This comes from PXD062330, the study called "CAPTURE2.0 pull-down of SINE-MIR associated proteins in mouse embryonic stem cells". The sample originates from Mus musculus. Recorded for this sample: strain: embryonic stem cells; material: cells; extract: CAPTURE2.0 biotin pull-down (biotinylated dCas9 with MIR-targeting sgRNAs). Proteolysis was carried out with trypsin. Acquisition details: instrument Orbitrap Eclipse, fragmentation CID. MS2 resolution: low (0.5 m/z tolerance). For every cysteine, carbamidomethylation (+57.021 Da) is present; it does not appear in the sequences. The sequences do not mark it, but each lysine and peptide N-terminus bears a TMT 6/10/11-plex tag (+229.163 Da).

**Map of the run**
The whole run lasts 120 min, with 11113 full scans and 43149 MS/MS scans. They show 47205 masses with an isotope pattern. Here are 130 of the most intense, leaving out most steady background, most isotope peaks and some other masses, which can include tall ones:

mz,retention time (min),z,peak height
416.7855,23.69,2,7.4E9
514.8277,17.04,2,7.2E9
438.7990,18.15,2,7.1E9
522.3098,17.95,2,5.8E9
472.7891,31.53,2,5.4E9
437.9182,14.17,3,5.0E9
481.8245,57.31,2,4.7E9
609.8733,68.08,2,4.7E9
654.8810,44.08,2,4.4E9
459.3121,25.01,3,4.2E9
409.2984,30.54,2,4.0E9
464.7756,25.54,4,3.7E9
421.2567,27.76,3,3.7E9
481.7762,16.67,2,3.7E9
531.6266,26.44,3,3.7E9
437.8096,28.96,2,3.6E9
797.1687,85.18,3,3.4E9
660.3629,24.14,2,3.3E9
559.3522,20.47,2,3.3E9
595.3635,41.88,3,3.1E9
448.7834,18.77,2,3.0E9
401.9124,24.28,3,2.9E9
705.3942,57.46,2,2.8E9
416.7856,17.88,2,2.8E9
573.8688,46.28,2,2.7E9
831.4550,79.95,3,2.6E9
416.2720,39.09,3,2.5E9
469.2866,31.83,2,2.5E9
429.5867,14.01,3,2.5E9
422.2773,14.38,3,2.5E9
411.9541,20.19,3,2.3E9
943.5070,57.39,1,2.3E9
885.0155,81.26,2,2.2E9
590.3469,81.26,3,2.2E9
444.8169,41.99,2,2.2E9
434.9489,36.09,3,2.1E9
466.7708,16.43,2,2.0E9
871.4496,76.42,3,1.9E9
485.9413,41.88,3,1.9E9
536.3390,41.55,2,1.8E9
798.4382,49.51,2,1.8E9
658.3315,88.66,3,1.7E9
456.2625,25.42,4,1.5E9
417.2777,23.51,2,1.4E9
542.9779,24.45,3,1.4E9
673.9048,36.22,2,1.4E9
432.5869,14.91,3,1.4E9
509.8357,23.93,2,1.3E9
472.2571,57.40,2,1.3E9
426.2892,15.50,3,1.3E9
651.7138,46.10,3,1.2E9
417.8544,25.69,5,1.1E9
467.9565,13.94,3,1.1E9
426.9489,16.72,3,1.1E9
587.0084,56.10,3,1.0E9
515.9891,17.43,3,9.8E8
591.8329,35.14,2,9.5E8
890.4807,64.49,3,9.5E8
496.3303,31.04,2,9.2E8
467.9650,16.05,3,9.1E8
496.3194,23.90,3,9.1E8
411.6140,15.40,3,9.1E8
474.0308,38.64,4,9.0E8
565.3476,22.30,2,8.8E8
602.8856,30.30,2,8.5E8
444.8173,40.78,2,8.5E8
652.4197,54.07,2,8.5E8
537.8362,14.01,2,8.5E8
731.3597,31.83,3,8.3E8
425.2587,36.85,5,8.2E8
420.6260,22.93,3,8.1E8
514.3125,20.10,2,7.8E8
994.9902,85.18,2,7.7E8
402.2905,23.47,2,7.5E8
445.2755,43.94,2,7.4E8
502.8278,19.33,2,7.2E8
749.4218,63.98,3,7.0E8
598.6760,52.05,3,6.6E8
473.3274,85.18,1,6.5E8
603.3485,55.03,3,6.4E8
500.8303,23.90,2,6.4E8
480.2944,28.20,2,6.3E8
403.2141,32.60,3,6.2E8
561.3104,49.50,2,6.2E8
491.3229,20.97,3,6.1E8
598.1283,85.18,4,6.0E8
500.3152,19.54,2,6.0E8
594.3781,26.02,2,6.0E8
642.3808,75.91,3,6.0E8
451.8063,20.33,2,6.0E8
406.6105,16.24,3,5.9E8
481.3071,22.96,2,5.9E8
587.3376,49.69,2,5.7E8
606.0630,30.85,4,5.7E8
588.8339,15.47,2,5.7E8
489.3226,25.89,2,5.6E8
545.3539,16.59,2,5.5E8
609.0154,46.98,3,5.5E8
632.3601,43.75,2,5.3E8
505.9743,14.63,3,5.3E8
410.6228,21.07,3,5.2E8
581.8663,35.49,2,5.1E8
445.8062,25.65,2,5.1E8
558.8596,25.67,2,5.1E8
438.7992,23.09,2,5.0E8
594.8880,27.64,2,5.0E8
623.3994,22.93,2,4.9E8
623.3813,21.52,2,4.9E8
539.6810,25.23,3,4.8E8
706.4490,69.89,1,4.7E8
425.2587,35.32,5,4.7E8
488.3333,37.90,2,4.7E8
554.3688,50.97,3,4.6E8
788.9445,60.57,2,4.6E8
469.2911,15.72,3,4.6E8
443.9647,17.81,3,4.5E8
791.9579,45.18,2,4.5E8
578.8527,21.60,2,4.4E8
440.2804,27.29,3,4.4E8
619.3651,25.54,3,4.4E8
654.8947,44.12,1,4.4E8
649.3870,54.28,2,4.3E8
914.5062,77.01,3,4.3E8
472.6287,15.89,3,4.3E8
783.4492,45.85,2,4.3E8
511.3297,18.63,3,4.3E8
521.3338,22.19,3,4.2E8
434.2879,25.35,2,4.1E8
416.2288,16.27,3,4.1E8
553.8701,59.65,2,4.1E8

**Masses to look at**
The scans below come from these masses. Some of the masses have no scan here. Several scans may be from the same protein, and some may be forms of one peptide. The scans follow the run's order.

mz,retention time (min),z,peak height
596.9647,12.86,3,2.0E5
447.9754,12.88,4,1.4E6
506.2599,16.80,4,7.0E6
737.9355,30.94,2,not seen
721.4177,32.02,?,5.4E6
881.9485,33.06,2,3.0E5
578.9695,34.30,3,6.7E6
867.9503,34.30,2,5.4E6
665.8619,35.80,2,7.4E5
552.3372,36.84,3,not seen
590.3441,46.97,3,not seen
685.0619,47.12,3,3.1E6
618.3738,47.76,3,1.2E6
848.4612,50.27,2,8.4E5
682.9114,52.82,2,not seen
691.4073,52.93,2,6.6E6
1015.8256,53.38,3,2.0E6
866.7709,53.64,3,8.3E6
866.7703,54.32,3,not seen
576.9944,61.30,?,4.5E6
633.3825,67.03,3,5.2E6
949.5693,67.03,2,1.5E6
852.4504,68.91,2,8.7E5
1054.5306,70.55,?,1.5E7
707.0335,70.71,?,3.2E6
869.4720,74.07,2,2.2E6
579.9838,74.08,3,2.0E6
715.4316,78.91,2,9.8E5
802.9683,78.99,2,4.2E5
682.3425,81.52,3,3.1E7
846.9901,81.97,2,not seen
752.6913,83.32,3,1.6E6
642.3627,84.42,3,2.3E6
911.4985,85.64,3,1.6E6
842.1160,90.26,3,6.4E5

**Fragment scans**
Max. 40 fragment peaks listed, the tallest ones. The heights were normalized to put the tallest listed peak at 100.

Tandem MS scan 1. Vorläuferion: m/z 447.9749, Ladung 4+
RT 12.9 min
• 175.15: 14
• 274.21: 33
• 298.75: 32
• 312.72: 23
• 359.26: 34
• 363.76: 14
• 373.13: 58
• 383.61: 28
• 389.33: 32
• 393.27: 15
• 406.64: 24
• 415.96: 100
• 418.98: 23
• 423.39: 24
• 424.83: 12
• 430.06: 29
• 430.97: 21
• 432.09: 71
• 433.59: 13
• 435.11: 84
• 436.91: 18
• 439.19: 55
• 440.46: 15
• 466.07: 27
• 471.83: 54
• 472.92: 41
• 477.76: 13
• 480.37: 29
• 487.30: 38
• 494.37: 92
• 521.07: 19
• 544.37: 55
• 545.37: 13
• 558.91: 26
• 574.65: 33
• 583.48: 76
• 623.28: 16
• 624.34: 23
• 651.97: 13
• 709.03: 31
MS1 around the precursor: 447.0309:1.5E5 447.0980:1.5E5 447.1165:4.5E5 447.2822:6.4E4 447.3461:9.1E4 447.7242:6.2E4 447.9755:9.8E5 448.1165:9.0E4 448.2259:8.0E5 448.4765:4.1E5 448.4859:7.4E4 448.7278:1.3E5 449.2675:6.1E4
Fragment ions: 175.15 (y1 +R); 274.21 (y2 +V); 544.37 (y5 +GNV); 583.48 (y10^2); 389.33 (y10^3); 477.76 (y12^3 +QH); 359.26 (b1 +E); 624.34 (b3 +QH); 312.72 (b3^2); 494.37 (b6^2 +PEH); 558.91 (b7^2 +E); 623.28 (b8^2 +E); 415.96 (b8^3); 709.03 (b10^2 +GN); 373.13 (y3 or b7^3); 435.11 (y11^3 or b9^3); 487.30 (y4 or b2); 651.97 (y11^2 or b9^2); 545.37 (y5 M+1)
Proposed sequence: EQHPEHEEGNVVR 99%

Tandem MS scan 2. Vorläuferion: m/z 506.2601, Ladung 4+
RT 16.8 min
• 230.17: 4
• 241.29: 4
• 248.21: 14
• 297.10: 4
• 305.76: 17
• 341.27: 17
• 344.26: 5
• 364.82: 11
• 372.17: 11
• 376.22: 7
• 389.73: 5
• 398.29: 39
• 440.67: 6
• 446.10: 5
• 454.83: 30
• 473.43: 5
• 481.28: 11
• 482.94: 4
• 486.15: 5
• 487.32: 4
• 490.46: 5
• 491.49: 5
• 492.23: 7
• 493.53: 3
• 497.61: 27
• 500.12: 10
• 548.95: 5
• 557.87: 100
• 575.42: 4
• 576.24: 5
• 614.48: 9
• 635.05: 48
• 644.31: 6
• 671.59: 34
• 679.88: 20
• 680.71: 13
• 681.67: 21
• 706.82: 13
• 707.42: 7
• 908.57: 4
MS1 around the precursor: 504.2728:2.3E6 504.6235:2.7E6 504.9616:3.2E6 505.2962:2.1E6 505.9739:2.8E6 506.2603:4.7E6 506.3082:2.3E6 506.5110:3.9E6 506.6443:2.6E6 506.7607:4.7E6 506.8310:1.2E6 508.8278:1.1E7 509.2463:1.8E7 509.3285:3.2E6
Fragment ions: 376.22 (y1 +K); 364.82 (y4^2 +SHQ); 557.87 (y7^2 +PCE); 372.17 (y7^3); 614.48 (y8^2 +L); 671.59 (y9^2 +N); 706.82 (y10^2 +A); 344.26 (b1 +N); 481.28 (b2 +H); 241.29 (b2^2); 305.76 (b3^2 +E); 341.27 (b4^2 +A); 398.29 (b5^2 +N); 908.57 (b6 +L); 454.83 (b6^2)
Proposed sequence: NHEANLPCESHQK 99%

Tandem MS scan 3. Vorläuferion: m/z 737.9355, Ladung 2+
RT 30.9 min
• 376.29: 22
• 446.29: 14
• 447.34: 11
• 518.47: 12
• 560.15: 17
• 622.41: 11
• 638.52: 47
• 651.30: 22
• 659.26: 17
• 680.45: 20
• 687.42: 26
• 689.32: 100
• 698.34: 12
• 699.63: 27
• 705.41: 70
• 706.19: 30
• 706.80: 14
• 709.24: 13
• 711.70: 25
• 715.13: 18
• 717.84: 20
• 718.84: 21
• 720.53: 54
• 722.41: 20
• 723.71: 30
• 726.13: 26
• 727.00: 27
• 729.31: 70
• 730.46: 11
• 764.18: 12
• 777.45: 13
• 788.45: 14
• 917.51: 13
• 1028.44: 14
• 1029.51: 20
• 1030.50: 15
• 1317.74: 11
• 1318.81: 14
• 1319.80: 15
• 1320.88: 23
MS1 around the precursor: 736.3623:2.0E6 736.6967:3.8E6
Fragment ions: 376.29 (y1 +K); 518.47 (y3 +AA); 788.45 (y6 +AAQ); 1029.51 (y8 +LQ); 446.29 (b2 +SE); 687.42 (b4 +LQ); 1028.44 (b8); 729.31 (prec-H2O^2); 1030.50 (y8 M+1)
Proposed sequence: SELQAAQAAK 99%

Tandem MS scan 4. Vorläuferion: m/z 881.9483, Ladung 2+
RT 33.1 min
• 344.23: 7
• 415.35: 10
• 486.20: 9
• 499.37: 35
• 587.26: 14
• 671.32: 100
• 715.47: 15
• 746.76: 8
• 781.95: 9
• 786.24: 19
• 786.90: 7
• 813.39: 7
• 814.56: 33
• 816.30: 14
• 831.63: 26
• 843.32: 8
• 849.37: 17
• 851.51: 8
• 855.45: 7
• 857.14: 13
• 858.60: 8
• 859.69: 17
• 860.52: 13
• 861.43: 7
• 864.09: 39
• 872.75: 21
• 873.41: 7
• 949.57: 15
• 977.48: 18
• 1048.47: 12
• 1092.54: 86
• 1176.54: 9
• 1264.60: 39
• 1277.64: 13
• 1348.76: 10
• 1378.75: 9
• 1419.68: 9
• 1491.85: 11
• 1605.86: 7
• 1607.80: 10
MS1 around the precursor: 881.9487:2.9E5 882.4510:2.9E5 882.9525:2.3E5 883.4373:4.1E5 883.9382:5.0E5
Fragment ions: 499.37 (y4); 671.32 (y6 +GD); 786.24 (y7 +N[Deamidated]); 949.57 (y8 +Y); 1048.47 (y9 +V); 1176.54 (y10 +Q); 1277.64 (y11 +T); 1348.76 (y12 +A); 1419.68 (y13 +A); 344.23 (b1 +N); 415.35 (b2 +A); 486.20 (b3 +A); 587.26 (b4 +T); 715.47 (b5 +Q); 814.56 (b6 +V); 977.48 (b7 +Y); 1092.54 (b8 +N[Deamidated]); 1264.60 (b10 +GD); 1378.75 (b11 +N); 1491.85 (b12 +I); 872.75 (prec-H2O^2)
Proposed sequence: NAATQVYN[Deamidated]GDNIPR 99%

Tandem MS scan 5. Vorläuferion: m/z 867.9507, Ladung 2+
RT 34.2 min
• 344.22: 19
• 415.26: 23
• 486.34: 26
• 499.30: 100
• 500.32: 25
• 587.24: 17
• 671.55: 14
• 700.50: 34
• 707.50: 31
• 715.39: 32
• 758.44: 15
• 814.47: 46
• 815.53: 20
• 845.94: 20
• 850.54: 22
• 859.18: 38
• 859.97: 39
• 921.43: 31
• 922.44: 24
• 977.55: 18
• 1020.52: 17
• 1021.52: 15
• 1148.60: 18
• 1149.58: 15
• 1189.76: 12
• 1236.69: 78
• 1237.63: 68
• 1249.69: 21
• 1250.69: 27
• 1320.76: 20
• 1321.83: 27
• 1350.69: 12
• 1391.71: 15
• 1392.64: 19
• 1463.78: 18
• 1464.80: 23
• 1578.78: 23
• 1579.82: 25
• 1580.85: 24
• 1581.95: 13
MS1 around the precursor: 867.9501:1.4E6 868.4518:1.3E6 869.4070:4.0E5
Fragment ions: 499.30 (y4); 671.55 (y6 +GD); 758.44 (y7 +S); 921.43 (y8 +Y); 1020.52 (y9 +V); 1148.60 (y10 +Q); 1249.69 (y11 +T); 1320.76 (y12 +A); 1391.71 (y13 +A); 344.22 (b1 +N); 415.26 (b2 +A); 486.34 (b3 +A); 587.24 (b4 +T); 715.39 (b5 +Q); 814.47 (b6 +V); 977.55 (b7 +Y); 1236.69 (b10 +SGD); 1350.69 (b11 +N); 1463.78 (b12 +I); 859.18 (prec-H2O^2); 500.32 (y4 M+1); 815.53 (b6 M+1); 1149.58 (y10 M+1); 1237.63 (b10 M+1)
Proposed sequence: NAATQVYSGDNIPR 99%

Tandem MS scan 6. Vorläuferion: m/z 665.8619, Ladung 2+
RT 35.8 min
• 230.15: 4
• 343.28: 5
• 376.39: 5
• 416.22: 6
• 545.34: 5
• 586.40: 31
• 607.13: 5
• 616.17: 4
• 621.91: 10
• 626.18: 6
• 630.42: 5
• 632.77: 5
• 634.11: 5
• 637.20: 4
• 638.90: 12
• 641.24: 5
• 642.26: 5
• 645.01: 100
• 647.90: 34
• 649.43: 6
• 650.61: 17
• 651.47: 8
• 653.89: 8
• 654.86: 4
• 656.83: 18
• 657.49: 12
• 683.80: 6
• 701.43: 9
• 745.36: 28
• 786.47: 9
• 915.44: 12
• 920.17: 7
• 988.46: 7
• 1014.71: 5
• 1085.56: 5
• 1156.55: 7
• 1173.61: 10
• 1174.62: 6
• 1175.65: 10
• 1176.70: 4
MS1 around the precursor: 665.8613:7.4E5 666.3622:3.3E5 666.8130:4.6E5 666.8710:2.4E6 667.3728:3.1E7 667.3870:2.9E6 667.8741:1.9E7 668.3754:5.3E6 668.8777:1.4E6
Fragment ions: 416.22 (y4); 545.34 (y5 +E); 745.36 (y7 +AE); 988.46 (y9 +QD); 343.28 (b1 +L); 586.40 (b3 +QD); 786.47 (b5 +AE); 915.44 (b6 +E); 1014.71 (b7 +V); 1085.56 (b8 +A); 1156.55 (b9 +A); 656.83 (prec-H2O^2)
Proposed sequence: LQDAEEVAAR 99%

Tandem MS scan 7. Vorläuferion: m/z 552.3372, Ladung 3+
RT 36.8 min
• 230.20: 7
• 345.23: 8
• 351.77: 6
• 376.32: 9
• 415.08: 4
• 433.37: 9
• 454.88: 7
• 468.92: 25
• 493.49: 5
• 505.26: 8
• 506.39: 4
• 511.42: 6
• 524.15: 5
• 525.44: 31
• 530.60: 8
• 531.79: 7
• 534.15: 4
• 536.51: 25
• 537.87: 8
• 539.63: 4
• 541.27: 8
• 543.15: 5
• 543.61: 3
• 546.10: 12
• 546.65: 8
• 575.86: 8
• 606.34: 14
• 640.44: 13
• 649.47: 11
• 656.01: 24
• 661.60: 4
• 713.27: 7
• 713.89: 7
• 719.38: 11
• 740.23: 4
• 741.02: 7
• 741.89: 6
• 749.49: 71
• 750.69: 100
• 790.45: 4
Fragment ions: 376.32 (y1 +K); 505.26 (y2 +E); 606.34 (y3 +T); 719.38 (y4 +L); 790.45 (y5 +A); 656.01 (y7^2 +KY); 345.23 (b1 +D); 433.37 (b3^2 +KY); 468.92 (b4^2 +A); 525.44 (b5^2 +L); 575.86 (b6^2 +T); 640.44 (b7^2 +E)
Proposed sequence: DKYALTEK 99%

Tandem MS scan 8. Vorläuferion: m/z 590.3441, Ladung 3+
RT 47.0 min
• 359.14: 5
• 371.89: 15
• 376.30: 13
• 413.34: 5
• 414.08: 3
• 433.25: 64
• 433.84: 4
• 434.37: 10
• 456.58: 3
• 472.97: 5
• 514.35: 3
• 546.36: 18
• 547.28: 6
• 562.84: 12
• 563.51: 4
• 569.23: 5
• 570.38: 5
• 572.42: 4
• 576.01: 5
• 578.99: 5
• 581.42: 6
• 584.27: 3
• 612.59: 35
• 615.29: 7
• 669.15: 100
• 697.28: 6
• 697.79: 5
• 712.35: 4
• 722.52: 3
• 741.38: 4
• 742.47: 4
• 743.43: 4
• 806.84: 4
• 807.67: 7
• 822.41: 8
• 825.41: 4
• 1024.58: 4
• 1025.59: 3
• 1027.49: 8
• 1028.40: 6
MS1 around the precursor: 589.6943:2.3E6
Fragment ions: 376.30 (y1 +K); 433.25 (y2 +G); 546.36 (y3 +L); 742.47 (y5 +PV); 371.89 (y5^2); 472.97 (y7^2 +SD); 615.29 (b3 +QEQ); 712.35 (b4 +P); 825.41 (b5 +I); 1027.49 (b7 +SD); 514.35 (b7^2); 562.84 (b8^2 +P); 612.59 (b9^2 +V); 669.15 (b10^2 +L); 547.28 (y3 M+1); 1028.40 (b7 M+1)
Proposed sequence: QEQPISDPVLGK 99%

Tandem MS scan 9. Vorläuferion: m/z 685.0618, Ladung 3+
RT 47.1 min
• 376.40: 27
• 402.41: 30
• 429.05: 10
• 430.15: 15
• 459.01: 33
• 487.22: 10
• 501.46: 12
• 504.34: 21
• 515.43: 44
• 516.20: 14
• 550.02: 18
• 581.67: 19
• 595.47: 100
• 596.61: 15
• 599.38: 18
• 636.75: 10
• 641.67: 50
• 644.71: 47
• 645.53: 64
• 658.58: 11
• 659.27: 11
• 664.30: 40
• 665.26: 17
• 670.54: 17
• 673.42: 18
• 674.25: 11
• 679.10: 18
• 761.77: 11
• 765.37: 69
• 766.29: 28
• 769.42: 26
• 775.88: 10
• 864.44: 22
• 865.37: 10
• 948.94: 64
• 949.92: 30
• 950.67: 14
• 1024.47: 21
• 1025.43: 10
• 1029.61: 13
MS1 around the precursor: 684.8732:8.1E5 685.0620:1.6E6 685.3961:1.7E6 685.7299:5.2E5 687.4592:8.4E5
Fragment ions: 504.34 (y2 +QK); 664.30 (y3 +C); 765.37 (y4 +T); 864.44 (y5 +V); 1024.47 (y6 +C); 402.41 (b3^2 +KSE); 459.01 (b4^2 +L); 1029.61 (b5 +L); 515.43 (b5^2); 595.47 (b6^2 +C); 644.71 (b7^2 +V); 775.88 (b9^2 +TC); 679.10 (prec-H2O^3); 665.26 (y3 M+1); 766.29 (y4 M+1); 865.37 (y5 M+1); 1025.43 (y6 M+1)
Proposed sequence: KSELLCVTCQK 99%

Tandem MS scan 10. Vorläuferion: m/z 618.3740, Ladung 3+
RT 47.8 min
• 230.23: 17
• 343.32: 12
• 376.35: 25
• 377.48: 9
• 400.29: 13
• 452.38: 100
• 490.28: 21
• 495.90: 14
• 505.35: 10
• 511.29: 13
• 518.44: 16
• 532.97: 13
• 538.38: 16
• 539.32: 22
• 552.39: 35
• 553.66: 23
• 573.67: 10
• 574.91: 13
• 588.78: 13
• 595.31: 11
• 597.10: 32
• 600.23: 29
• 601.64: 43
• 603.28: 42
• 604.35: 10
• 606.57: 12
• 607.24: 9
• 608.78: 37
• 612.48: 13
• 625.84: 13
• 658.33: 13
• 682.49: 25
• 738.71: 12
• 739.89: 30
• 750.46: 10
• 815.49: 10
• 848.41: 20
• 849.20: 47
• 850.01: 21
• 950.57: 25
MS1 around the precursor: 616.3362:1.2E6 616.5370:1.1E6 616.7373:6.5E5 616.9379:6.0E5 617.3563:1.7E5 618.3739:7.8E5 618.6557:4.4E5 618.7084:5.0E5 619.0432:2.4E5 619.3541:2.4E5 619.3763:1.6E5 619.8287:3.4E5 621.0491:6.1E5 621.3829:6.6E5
Fragment ions: 376.35 (y1 +K); 490.28 (y2 +N); 603.28 (y3 +I); 750.46 (y4 +F); 950.57 (y6 +SL); 452.38 (b4^2); 495.90 (b5^2 +S); 552.39 (b6^2 +L); 625.84 (b7^2 +F); 682.49 (b8^2 +I); 739.89 (b9^2 +N); 612.48 (prec-H2O^3); 604.35 (y3 M+1)
Proposed sequence: NKSDSLFINK 99%

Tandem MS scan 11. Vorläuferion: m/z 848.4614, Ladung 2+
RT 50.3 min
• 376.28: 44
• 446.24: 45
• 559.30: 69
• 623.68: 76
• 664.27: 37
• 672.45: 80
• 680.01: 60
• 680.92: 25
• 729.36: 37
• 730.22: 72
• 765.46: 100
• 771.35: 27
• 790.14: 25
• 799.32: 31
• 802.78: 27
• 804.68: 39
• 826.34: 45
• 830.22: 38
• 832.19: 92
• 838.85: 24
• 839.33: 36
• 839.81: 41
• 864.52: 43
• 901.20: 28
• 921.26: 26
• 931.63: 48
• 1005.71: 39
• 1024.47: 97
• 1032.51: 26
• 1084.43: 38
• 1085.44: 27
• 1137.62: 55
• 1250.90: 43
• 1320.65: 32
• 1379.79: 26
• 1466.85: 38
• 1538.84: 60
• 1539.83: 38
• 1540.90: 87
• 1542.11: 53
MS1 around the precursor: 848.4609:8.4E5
Relative to scan 9, the neutral mass is about 357.26 Da lighter. Shared peaks include scan 9's y3, y4, y5 and y6. Shifted by that mass: scan 9's b5 to 672.45 (b4 here).
Fragment ions: 376.28 (y1 +K); 664.27 (y3 +CQ); 765.46 (y4 +T); 864.52 (y5 +V); 1024.47 (y6 +C); 1137.62 (y7 +L); 1379.79 (y9 +EL); 446.24 (b2 +SE); 559.30 (b3 +L); 672.45 (b4 +L); 931.63 (b6 +CV); 1032.51 (b7 +T); 1320.65 (b9 +CQ); 839.81 (prec-H2O^2)
Proposed sequence: SELLCVTCQK 99%

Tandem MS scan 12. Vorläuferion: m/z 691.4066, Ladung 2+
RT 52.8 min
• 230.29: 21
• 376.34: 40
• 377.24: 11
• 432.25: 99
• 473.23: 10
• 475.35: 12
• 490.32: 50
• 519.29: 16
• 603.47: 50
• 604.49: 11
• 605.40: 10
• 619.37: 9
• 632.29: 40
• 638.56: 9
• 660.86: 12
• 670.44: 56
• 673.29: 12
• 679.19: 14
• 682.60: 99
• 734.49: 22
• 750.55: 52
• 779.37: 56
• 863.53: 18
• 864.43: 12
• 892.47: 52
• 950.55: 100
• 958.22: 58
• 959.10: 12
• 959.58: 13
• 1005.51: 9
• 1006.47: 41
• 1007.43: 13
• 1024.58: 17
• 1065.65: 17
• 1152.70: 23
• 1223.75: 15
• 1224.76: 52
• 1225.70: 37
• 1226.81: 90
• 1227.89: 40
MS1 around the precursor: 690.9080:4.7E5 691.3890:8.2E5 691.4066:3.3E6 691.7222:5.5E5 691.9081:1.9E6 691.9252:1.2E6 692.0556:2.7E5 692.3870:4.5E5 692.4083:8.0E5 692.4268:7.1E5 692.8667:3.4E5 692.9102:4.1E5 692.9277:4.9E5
Compared with scan 10, this peptide measures about 471.30 Da lighter. Recurring here: scan 10's y1, y2, y3, y4 and y6.
Fragment ions: 376.34 (y1 +K); 490.32 (y2 +N); 603.47 (y3 +I); 750.55 (y4 +F); 863.53 (y5 +L); 950.55 (y6 +S); 1065.65 (y7 +D); 432.25 (b2 +SD); 519.29 (b3 +S); 632.29 (b4 +L); 779.37 (b5 +F); 892.47 (b6 +I); 1006.47 (b7 +N); 473.23 (y2-NH3); 682.60 (prec-H2O^2); 377.24 (y1 M+1); 604.49 (y3 M+1); 864.43 (y5 M+1); 1007.43 (b7 M+1)
Proposed sequence: SDSLFINK 99%

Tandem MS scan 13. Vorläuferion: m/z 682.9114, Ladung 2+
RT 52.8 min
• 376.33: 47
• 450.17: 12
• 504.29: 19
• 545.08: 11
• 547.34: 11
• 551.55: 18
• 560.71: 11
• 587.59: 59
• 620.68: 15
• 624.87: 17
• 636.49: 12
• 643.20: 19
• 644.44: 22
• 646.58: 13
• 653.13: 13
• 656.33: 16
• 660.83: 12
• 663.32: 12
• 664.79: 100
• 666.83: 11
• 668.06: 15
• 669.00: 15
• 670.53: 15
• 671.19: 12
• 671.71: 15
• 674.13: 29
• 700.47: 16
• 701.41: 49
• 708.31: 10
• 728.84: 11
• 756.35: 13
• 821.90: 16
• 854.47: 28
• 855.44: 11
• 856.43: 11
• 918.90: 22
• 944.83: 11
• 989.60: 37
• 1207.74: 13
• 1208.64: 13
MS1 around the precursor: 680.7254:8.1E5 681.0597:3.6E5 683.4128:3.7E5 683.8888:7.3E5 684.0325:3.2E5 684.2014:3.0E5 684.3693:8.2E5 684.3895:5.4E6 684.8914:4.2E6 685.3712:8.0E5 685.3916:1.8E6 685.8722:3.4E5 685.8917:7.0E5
Fragment ions: 376.33 (y1 +K); 701.41 (y4 +PID); 450.17 (b2 +GY); 551.55 (b3 +T); 989.60 (b7); 856.43 (b6-H2O); 674.13 (prec-H2O^2)
Proposed sequence: GYTIPIDK 45% or GYTIPLDK 45%
These differ only by I and L, which have the same mass.

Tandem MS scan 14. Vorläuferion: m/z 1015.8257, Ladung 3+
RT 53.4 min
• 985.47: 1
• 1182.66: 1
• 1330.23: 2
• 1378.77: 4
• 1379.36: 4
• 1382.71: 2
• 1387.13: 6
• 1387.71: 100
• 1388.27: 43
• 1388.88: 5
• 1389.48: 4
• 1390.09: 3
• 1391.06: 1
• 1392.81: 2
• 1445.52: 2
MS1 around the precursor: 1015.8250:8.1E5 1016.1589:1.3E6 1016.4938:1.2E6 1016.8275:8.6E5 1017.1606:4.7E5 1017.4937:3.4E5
Fragment ions: 1387.71 (b21^2)
Proposed sequence: ASQGTSTCLQESLGECFSEKDPR 60%

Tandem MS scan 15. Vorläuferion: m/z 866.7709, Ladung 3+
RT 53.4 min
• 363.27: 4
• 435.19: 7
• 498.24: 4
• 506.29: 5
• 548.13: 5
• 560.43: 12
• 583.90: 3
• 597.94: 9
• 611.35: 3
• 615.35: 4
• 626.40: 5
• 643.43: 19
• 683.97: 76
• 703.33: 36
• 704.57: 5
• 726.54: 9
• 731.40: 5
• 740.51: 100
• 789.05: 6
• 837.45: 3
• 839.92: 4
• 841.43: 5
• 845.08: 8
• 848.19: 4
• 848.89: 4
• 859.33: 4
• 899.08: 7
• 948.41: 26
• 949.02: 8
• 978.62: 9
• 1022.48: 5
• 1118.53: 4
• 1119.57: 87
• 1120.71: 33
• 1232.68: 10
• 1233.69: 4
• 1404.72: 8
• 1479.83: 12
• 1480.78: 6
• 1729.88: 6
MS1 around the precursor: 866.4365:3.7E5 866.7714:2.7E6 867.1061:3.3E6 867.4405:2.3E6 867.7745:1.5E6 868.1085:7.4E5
Fragment ions: 363.27 (y3 +STR); 703.33 (y6 +PQD); 859.33 (y8 +GV); 1022.48 (y9 +Y); 1119.57 (y10 +P); 560.43 (y10^2); 1232.68 (y11 +I); 1404.72 (y13 +GD); 1729.88 (y16 +PEV); 978.62 (y18^2 +PE); 506.29 (b2 +IY); 643.43 (b3 +H); 435.19 (b5^2 +PE); 597.94 (b8^2 +PEV); 683.97 (b10^2 +GD); 1479.83 (b11 +I); 789.05 (b12^2 +P); 899.08 (b14^2 +YG); 1118.53 (b18^2); 731.40 (b11-H2O^2); 615.35 (a3); 740.51 (b4 or b11^2); 948.41 (b15^2 or b6-H2O); 1120.71 (y10 M+1); 1480.78 (b11 M+1)
Proposed sequence: IYHPEPEVGDIPYGVPQDSTR 99%

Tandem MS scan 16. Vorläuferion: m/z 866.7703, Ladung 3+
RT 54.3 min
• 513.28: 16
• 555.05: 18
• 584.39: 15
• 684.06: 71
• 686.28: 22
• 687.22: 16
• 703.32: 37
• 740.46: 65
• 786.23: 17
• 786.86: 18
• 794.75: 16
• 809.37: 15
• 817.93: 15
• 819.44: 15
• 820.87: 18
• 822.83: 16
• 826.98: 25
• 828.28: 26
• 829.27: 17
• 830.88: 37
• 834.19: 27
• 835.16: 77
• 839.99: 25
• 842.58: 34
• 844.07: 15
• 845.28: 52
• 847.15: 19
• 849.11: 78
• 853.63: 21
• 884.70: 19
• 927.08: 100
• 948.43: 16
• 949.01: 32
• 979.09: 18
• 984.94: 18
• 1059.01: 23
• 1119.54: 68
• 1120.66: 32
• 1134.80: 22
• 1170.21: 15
Same precursor as scan 15. Recurring here: that scan's b10^2, y6 and y10.
Fragment ions: 703.32 (y6); 1119.54 (y10); 684.06 (b10^2); 686.28 (y6-NH3); 740.46 (b4 or b11^2); 948.43 (b15^2 or b6-H2O); 1120.66 (y10 M+1)
Proposed sequence: IYHPEPEVGDIPYGVPQDSTR 60%

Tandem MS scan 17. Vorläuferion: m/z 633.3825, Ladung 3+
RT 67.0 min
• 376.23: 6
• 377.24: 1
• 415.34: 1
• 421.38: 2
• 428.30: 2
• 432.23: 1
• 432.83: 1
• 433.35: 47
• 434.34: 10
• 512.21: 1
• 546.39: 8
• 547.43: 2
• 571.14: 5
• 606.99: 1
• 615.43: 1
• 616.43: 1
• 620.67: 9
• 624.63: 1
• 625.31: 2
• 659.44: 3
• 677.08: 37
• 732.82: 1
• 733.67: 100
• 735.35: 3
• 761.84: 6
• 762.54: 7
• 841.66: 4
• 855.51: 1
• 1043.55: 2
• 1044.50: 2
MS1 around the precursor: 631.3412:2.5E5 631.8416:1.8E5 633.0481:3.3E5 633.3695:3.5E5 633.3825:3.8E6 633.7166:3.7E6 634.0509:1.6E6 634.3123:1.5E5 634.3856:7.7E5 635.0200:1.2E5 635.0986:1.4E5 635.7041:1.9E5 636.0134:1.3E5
Fragment ions: 376.23 (y1 +K); 433.35 (y2 +G); 546.39 (y3 +L); 659.44 (y4 +L); 841.66 (b5); 571.14 (b8^2 +SDP); 620.67 (b9^2 +V); 677.08 (b10^2 +L); 733.67 (b11^2 +L); 377.24 (y1 M+1); 434.34 (y2 M+1); 547.43 (y3 M+1)
Proposed sequence: QEQLISDPVLLGK 99%

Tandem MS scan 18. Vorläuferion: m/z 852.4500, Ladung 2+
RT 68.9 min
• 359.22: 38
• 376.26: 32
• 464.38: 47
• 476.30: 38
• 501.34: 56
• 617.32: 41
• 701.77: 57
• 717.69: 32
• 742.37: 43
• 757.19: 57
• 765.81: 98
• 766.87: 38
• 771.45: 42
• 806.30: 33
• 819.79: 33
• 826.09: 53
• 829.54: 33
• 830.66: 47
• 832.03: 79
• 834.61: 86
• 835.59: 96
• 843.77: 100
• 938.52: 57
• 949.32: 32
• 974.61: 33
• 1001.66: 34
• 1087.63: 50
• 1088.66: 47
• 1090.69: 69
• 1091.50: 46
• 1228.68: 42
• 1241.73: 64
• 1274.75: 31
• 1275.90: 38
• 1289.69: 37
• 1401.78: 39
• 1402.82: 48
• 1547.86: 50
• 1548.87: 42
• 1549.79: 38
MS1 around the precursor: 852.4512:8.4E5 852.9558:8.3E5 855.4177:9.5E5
Fragment ions: 476.30 (y4); 1090.69 (y9); 1274.75 (y11 +AL); 359.22 (b1 +E); 501.34 (b3 +AA); 742.37 (b5 +LQ); 1228.68 (b9); 843.77 (prec-H2O^2); 1091.50 (y9 M+1)
Proposed sequence: EAALQEEVESLTR 95%

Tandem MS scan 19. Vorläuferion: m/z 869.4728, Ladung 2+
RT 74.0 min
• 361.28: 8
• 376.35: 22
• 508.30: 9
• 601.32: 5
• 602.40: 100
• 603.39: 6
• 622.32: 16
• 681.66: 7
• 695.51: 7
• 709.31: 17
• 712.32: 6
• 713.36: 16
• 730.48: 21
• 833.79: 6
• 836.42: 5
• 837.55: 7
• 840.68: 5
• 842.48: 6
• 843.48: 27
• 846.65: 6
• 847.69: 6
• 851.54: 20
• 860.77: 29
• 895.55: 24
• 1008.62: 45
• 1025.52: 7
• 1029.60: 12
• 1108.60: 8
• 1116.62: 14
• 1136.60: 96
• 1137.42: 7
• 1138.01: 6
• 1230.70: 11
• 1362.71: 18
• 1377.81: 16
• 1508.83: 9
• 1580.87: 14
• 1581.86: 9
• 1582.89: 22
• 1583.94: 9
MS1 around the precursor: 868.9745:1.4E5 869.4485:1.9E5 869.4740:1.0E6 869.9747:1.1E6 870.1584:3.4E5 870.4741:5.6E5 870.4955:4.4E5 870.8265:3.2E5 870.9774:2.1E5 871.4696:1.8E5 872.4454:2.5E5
Fragment ions: 376.35 (y1 +K); 602.40 (y3 +PE); 730.48 (y4 +Q); 843.48 (y5 +L); 1029.60 (y6 +W); 1116.62 (y7 +S); 1230.70 (y8 +N); 1377.81 (y9 +F); 361.28 (b1 +M); 508.30 (b2 +F); 622.32 (b3 +N); 709.31 (b4 +S); 895.55 (b5 +W); 1008.62 (b6 +L); 1136.60 (b7 +Q); 1362.71 (b9 +PE); 712.32 (y4-H2O); 713.36 (y4-NH3); 1108.60 (a7); 860.77 (prec-H2O^2); 603.39 (y3 M+1); 1137.42 (b7 M+1)
Proposed sequence: MFNSWLQPEK 99%

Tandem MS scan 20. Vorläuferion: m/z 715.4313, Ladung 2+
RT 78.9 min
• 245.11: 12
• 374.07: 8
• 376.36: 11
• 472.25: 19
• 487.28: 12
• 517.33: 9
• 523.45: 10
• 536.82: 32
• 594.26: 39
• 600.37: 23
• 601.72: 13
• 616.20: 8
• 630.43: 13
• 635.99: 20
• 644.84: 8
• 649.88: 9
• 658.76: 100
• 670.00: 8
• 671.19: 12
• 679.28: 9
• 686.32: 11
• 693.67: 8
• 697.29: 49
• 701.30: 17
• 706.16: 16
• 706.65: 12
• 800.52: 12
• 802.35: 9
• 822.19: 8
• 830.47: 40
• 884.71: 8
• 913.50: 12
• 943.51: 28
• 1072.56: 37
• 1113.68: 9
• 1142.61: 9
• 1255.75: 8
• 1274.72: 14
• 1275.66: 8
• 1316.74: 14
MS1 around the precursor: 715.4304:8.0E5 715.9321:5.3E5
Fragment ions: 487.28 (y4); 600.37 (y5 +I); 800.52 (y7 +AE); 913.50 (y8 +L); 1113.68 (y10 +SL); 517.33 (b3 +SSL); 630.43 (b4 +L); 701.30 (b5 +A); 830.47 (b6 +E); 943.51 (b7 +I); 1142.61 (b9 +QA); 1255.75 (b10 +L); 376.36 (a2); 706.65 (prec-H2O^2)
Proposed sequence: SSLLAEIQALR 99%

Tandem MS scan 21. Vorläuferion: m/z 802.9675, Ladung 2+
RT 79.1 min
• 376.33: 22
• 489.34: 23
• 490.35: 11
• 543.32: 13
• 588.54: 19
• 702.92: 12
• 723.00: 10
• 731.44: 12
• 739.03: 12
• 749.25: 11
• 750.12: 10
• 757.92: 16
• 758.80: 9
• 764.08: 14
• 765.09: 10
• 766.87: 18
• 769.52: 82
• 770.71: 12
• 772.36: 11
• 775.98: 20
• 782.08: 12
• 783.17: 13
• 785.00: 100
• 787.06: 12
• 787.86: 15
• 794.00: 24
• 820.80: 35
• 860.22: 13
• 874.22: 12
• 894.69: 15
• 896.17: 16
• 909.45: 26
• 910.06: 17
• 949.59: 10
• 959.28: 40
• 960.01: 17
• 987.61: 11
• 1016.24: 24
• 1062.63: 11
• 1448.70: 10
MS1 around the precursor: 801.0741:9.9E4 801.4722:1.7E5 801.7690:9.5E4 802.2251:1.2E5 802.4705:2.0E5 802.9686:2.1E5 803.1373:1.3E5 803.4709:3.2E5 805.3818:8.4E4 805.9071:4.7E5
Fragment ions: 376.33 (y1 +K); 749.25 (y4 +MLE); 820.80 (y5 +A); 949.59 (y6 +E); 1062.63 (y7 +L); 543.32 (b3 +ALE); 987.61 (b7); 731.44 (y4-H2O); 794.00 (prec-H2O^2)
Proposed sequence: ALELEAMLEK 98%

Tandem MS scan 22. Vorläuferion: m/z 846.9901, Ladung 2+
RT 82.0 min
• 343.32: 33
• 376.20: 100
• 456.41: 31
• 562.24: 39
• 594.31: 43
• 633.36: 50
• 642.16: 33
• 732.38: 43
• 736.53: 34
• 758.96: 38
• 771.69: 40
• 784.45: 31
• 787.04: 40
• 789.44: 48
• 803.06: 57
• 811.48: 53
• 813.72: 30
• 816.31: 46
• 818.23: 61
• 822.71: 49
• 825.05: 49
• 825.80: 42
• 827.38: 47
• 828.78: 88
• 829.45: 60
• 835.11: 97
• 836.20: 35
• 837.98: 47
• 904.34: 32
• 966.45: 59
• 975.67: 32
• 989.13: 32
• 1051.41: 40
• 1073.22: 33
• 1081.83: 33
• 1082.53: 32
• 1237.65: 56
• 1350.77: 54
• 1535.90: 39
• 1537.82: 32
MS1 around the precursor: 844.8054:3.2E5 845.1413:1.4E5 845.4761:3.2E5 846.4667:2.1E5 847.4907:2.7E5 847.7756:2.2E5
Fragment ions: 376.20 (y1 +K); 594.31 (y3 +SM); 1051.41 (y7); 1237.65 (y8 +W); 1350.77 (y9 +L); 343.32 (b1 +L); 456.41 (b2 +L); 837.98 (prec-H2O^2)
Proposed sequence: LLWSQLESMK 99%

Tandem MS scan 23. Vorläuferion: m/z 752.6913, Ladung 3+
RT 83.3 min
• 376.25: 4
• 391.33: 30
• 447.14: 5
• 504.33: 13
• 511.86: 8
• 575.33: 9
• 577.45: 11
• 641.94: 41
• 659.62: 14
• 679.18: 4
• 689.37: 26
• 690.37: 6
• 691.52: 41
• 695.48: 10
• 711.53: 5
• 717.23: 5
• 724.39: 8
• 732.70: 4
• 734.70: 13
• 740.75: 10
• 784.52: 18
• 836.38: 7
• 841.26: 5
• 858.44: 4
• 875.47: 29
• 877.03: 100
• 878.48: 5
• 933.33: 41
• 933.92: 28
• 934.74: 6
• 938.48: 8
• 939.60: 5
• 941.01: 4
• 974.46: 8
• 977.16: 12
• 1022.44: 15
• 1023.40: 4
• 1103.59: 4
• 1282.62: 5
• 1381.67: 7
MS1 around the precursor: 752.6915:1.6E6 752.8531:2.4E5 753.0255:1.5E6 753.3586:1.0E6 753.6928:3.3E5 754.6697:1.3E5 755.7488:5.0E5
Fragment ions: 391.33 (y3 +SER); 504.33 (y4 +I); 575.33 (y5 +A); 875.47 (y7 +WN); 974.46 (y8 +V); 1103.59 (y9 +E); 836.38 (b5); 1022.44 (b7 +GE); 577.45 (b8^2 +M); 1282.62 (b9 +E); 641.94 (b9^2); 1381.67 (b10 +V); 691.52 (b10^2); 877.03 (b13^2 +WNA); 933.33 (b14^2 +I); 977.16 (b15^2 +S); 858.44 (y7-NH3); 689.37 (y6 or b4); 784.52 (y13^2 or b11^2); 1023.40 (b7 M+1)
Proposed sequence: AEQMFGEMEVWNAISER 99%

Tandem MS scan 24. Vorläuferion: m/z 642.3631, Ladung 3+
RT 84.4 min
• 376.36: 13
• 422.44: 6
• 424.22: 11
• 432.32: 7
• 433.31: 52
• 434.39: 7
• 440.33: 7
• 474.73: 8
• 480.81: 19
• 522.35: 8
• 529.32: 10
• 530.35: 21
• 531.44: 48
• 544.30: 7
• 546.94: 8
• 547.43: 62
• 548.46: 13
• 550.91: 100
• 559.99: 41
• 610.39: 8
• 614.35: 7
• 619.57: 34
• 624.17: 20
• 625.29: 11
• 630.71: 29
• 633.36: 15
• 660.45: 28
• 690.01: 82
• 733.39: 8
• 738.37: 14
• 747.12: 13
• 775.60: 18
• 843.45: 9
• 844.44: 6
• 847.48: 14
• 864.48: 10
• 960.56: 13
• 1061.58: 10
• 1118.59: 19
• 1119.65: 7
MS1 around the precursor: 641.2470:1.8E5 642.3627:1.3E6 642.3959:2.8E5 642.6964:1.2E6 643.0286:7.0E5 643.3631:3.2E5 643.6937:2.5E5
Fragment ions: 376.36 (y1 +K); 433.31 (y2 +G); 547.43 (y3 +N); 660.45 (y4 +L); 864.48 (y6 +GF); 733.39 (b4); 847.48 (b5 +N); 960.56 (b6 +L); 480.81 (b6^2); 1061.58 (b7 +T); 531.44 (b7^2); 1118.59 (b8 +G); 559.99 (b8^2); 633.36 (b9^2 +F); 690.01 (b10^2 +L); 747.12 (b11^2 +N); 775.60 (b12^2 +G); 529.32 (y3-H2O); 530.35 (y3-NH3); 522.35 (b7-H2O^2); 550.91 (b8-H2O^2); 434.39 (y2 M+1); 548.46 (y3 M+1); 1119.65 (b8 M+1)
Proposed sequence: MMQINLTGFLNGK 99%

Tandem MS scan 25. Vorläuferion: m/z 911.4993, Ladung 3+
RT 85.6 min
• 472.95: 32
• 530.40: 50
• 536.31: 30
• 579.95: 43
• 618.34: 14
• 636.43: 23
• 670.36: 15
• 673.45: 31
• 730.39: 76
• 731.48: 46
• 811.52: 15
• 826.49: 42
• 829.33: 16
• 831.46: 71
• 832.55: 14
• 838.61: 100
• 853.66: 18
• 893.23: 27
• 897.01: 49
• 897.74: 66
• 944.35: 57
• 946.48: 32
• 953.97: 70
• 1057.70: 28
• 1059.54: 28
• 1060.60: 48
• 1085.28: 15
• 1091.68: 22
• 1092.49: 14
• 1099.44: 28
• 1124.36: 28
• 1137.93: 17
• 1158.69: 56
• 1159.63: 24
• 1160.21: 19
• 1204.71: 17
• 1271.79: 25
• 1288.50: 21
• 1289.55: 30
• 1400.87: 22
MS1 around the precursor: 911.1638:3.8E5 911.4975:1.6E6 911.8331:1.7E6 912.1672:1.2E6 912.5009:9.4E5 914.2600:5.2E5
Fragment ions: 536.31 (y2 +CK); 673.45 (y3 +H); 730.39 (y4 +G); 831.46 (y5 +T); 944.35 (y6 +L); 472.95 (y6^2); 1057.70 (y7 +L); 1204.71 (y8 +F); 618.34 (b3 +EQM); 946.48 (b6 +ISQ); 1059.54 (b7 +L); 1158.69 (b8 +V); 579.95 (b8^2); 1271.79 (b9 +L); 636.43 (b9^2); 1400.87 (b10 +E); 838.61 (b12^2 +QF); 1099.44 (b17^2); 832.55 (y5 M+1); 1159.63 (b8 M+1)
Proposed sequence: EQMISQLVLEQFLLTGHCK 99%

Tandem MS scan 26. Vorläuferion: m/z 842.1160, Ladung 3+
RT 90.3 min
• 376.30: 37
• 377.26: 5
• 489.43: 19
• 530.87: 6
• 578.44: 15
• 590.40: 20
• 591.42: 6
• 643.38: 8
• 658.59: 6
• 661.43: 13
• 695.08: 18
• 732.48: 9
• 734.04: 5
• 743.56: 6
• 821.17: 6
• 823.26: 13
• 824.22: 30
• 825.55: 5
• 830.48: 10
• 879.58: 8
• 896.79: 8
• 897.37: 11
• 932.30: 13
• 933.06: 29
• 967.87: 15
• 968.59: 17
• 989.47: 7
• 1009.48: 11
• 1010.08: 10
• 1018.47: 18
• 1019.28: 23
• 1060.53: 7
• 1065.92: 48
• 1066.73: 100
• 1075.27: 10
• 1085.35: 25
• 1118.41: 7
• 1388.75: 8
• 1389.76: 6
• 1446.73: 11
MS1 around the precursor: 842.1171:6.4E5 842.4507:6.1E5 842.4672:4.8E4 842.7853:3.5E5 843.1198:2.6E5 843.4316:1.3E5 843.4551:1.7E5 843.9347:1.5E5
Fragment ions: 376.30 (y1 +K); 489.43 (y2 +L); 590.40 (y3 +T); 661.43 (y4 +A); 732.48 (y5 +A); 879.58 (y6 +F); 989.47 (b7); 1060.53 (b8 +A); 530.87 (b8^2); 1388.75 (b11 +SQI); 695.08 (b11^2); 823.26 (b13^2 +QE); 897.37 (b14^2 +F); 932.30 (b15^2 +A); 967.87 (b16^2 +A); 1018.47 (b17^2 +T); 1075.27 (b18^2 +L); 643.38 (y4-H2O); 1009.48 (b17-H2O^2); 1065.92 (b18-H2O^2); 830.48 (a6); 377.26 (y1 M+1); 591.42 (y3 M+1); 1389.76 (b11 M+1)
Proposed sequence: EAEVEAMASQIQEFAATLK 99%

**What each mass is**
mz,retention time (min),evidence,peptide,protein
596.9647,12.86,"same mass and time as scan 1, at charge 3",EQHPEHEEGNVVR,a variant or close relative of Zscan4f
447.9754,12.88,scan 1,EQHPEHEEGNVVR,a variant or close relative of Zscan4f
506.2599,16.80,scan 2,NHEANLPCESHQK,Zscan4f (or a close relative)
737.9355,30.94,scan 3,SELQAAQAAK,Pcnt
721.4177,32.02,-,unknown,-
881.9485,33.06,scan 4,NAATQVYN[Deamidated]GDNIPR,a variant or close relative of Zscan4f
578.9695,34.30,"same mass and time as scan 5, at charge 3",NAATQVYSGDNIPR,Zscan4f (or a close relative)
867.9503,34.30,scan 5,NAATQVYSGDNIPR,Zscan4f (or a close relative)
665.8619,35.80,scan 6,LQDAEEVAAR,Pcnt
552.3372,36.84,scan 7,DKYALTEK,Zscan4f (or a close relative)
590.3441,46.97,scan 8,QEQPISDPVLGK,a variant or close relative of Zscan4f
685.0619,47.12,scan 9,KSELLCVTCQK,Zscan4f (or a close relative)
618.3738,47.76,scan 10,NKSDSLFINK,Zscan4f (or a close relative)
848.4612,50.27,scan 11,SELLCVTCQK,Zscan4f (or a close relative)
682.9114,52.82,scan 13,GYTIPIDK (I or L uncertain),Snw1
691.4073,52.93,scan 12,SDSLFINK,Zscan4f (or a close relative)
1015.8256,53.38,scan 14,ASQGTSTCLQESLGECFSEKDPR (uncertain),"Zscan4f (or a close relative), if the peptide is right"
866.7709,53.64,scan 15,IYHPEPEVGDIPYGVPQDSTR,Zscan4f (or a close relative)
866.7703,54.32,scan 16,IYHPEPEVGDIPYGVPQDSTR (uncertain),"Zscan4f (or a close relative), if the peptide is right"
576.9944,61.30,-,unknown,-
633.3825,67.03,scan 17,QEQLISDPVLLGK,Zscan4f
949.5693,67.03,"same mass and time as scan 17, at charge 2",QEQLISDPVLLGK,Zscan4f
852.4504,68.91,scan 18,EAALQEEVESLTR,Pcnt
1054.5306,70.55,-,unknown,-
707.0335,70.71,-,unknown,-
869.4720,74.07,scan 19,MFNSWLQPEK,Zscan4f (or a close relative)
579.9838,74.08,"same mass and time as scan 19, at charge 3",MFNSWLQPEK,Zscan4f (or a close relative)
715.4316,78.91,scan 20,SSLLAEIQALR,Pcnt
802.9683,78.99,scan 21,ALELEAMLEK,Pcnt
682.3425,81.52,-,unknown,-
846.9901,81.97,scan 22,LLWSQLESMK,Pcnt
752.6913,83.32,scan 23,AEQMFGEMEVWNAISER,Prpf40a
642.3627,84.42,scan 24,MMQINLTGFLNGK,Srrm1
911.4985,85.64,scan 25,EQMISQLVLEQFLLTGHCK,Zscan4f (or a close relative)
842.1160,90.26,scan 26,EAEVEAMASQIQEFAATLK,Pcnt

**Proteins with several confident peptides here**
- Scans 1, 2, 4, 5, 7, 8, 9, 10, 11, 12, 15, 17, 19 and 25: 14 peptides of Zinc finger and SCAN domain containing protein 4F (Zscan4f, Q3URS2) or of its close relatives. Scans 14 and 16 may belong here too.
- Scans 3, 6, 18, 20, 21, 22 and 26: 7 peptides of Pericentrin (Pcnt, P48725). These scans cover residues 342-351, 1181-1193, 1515-1524, 1549-1558, 1571-1589, 2156-2166 and 2442-2451 of its 2898 residues.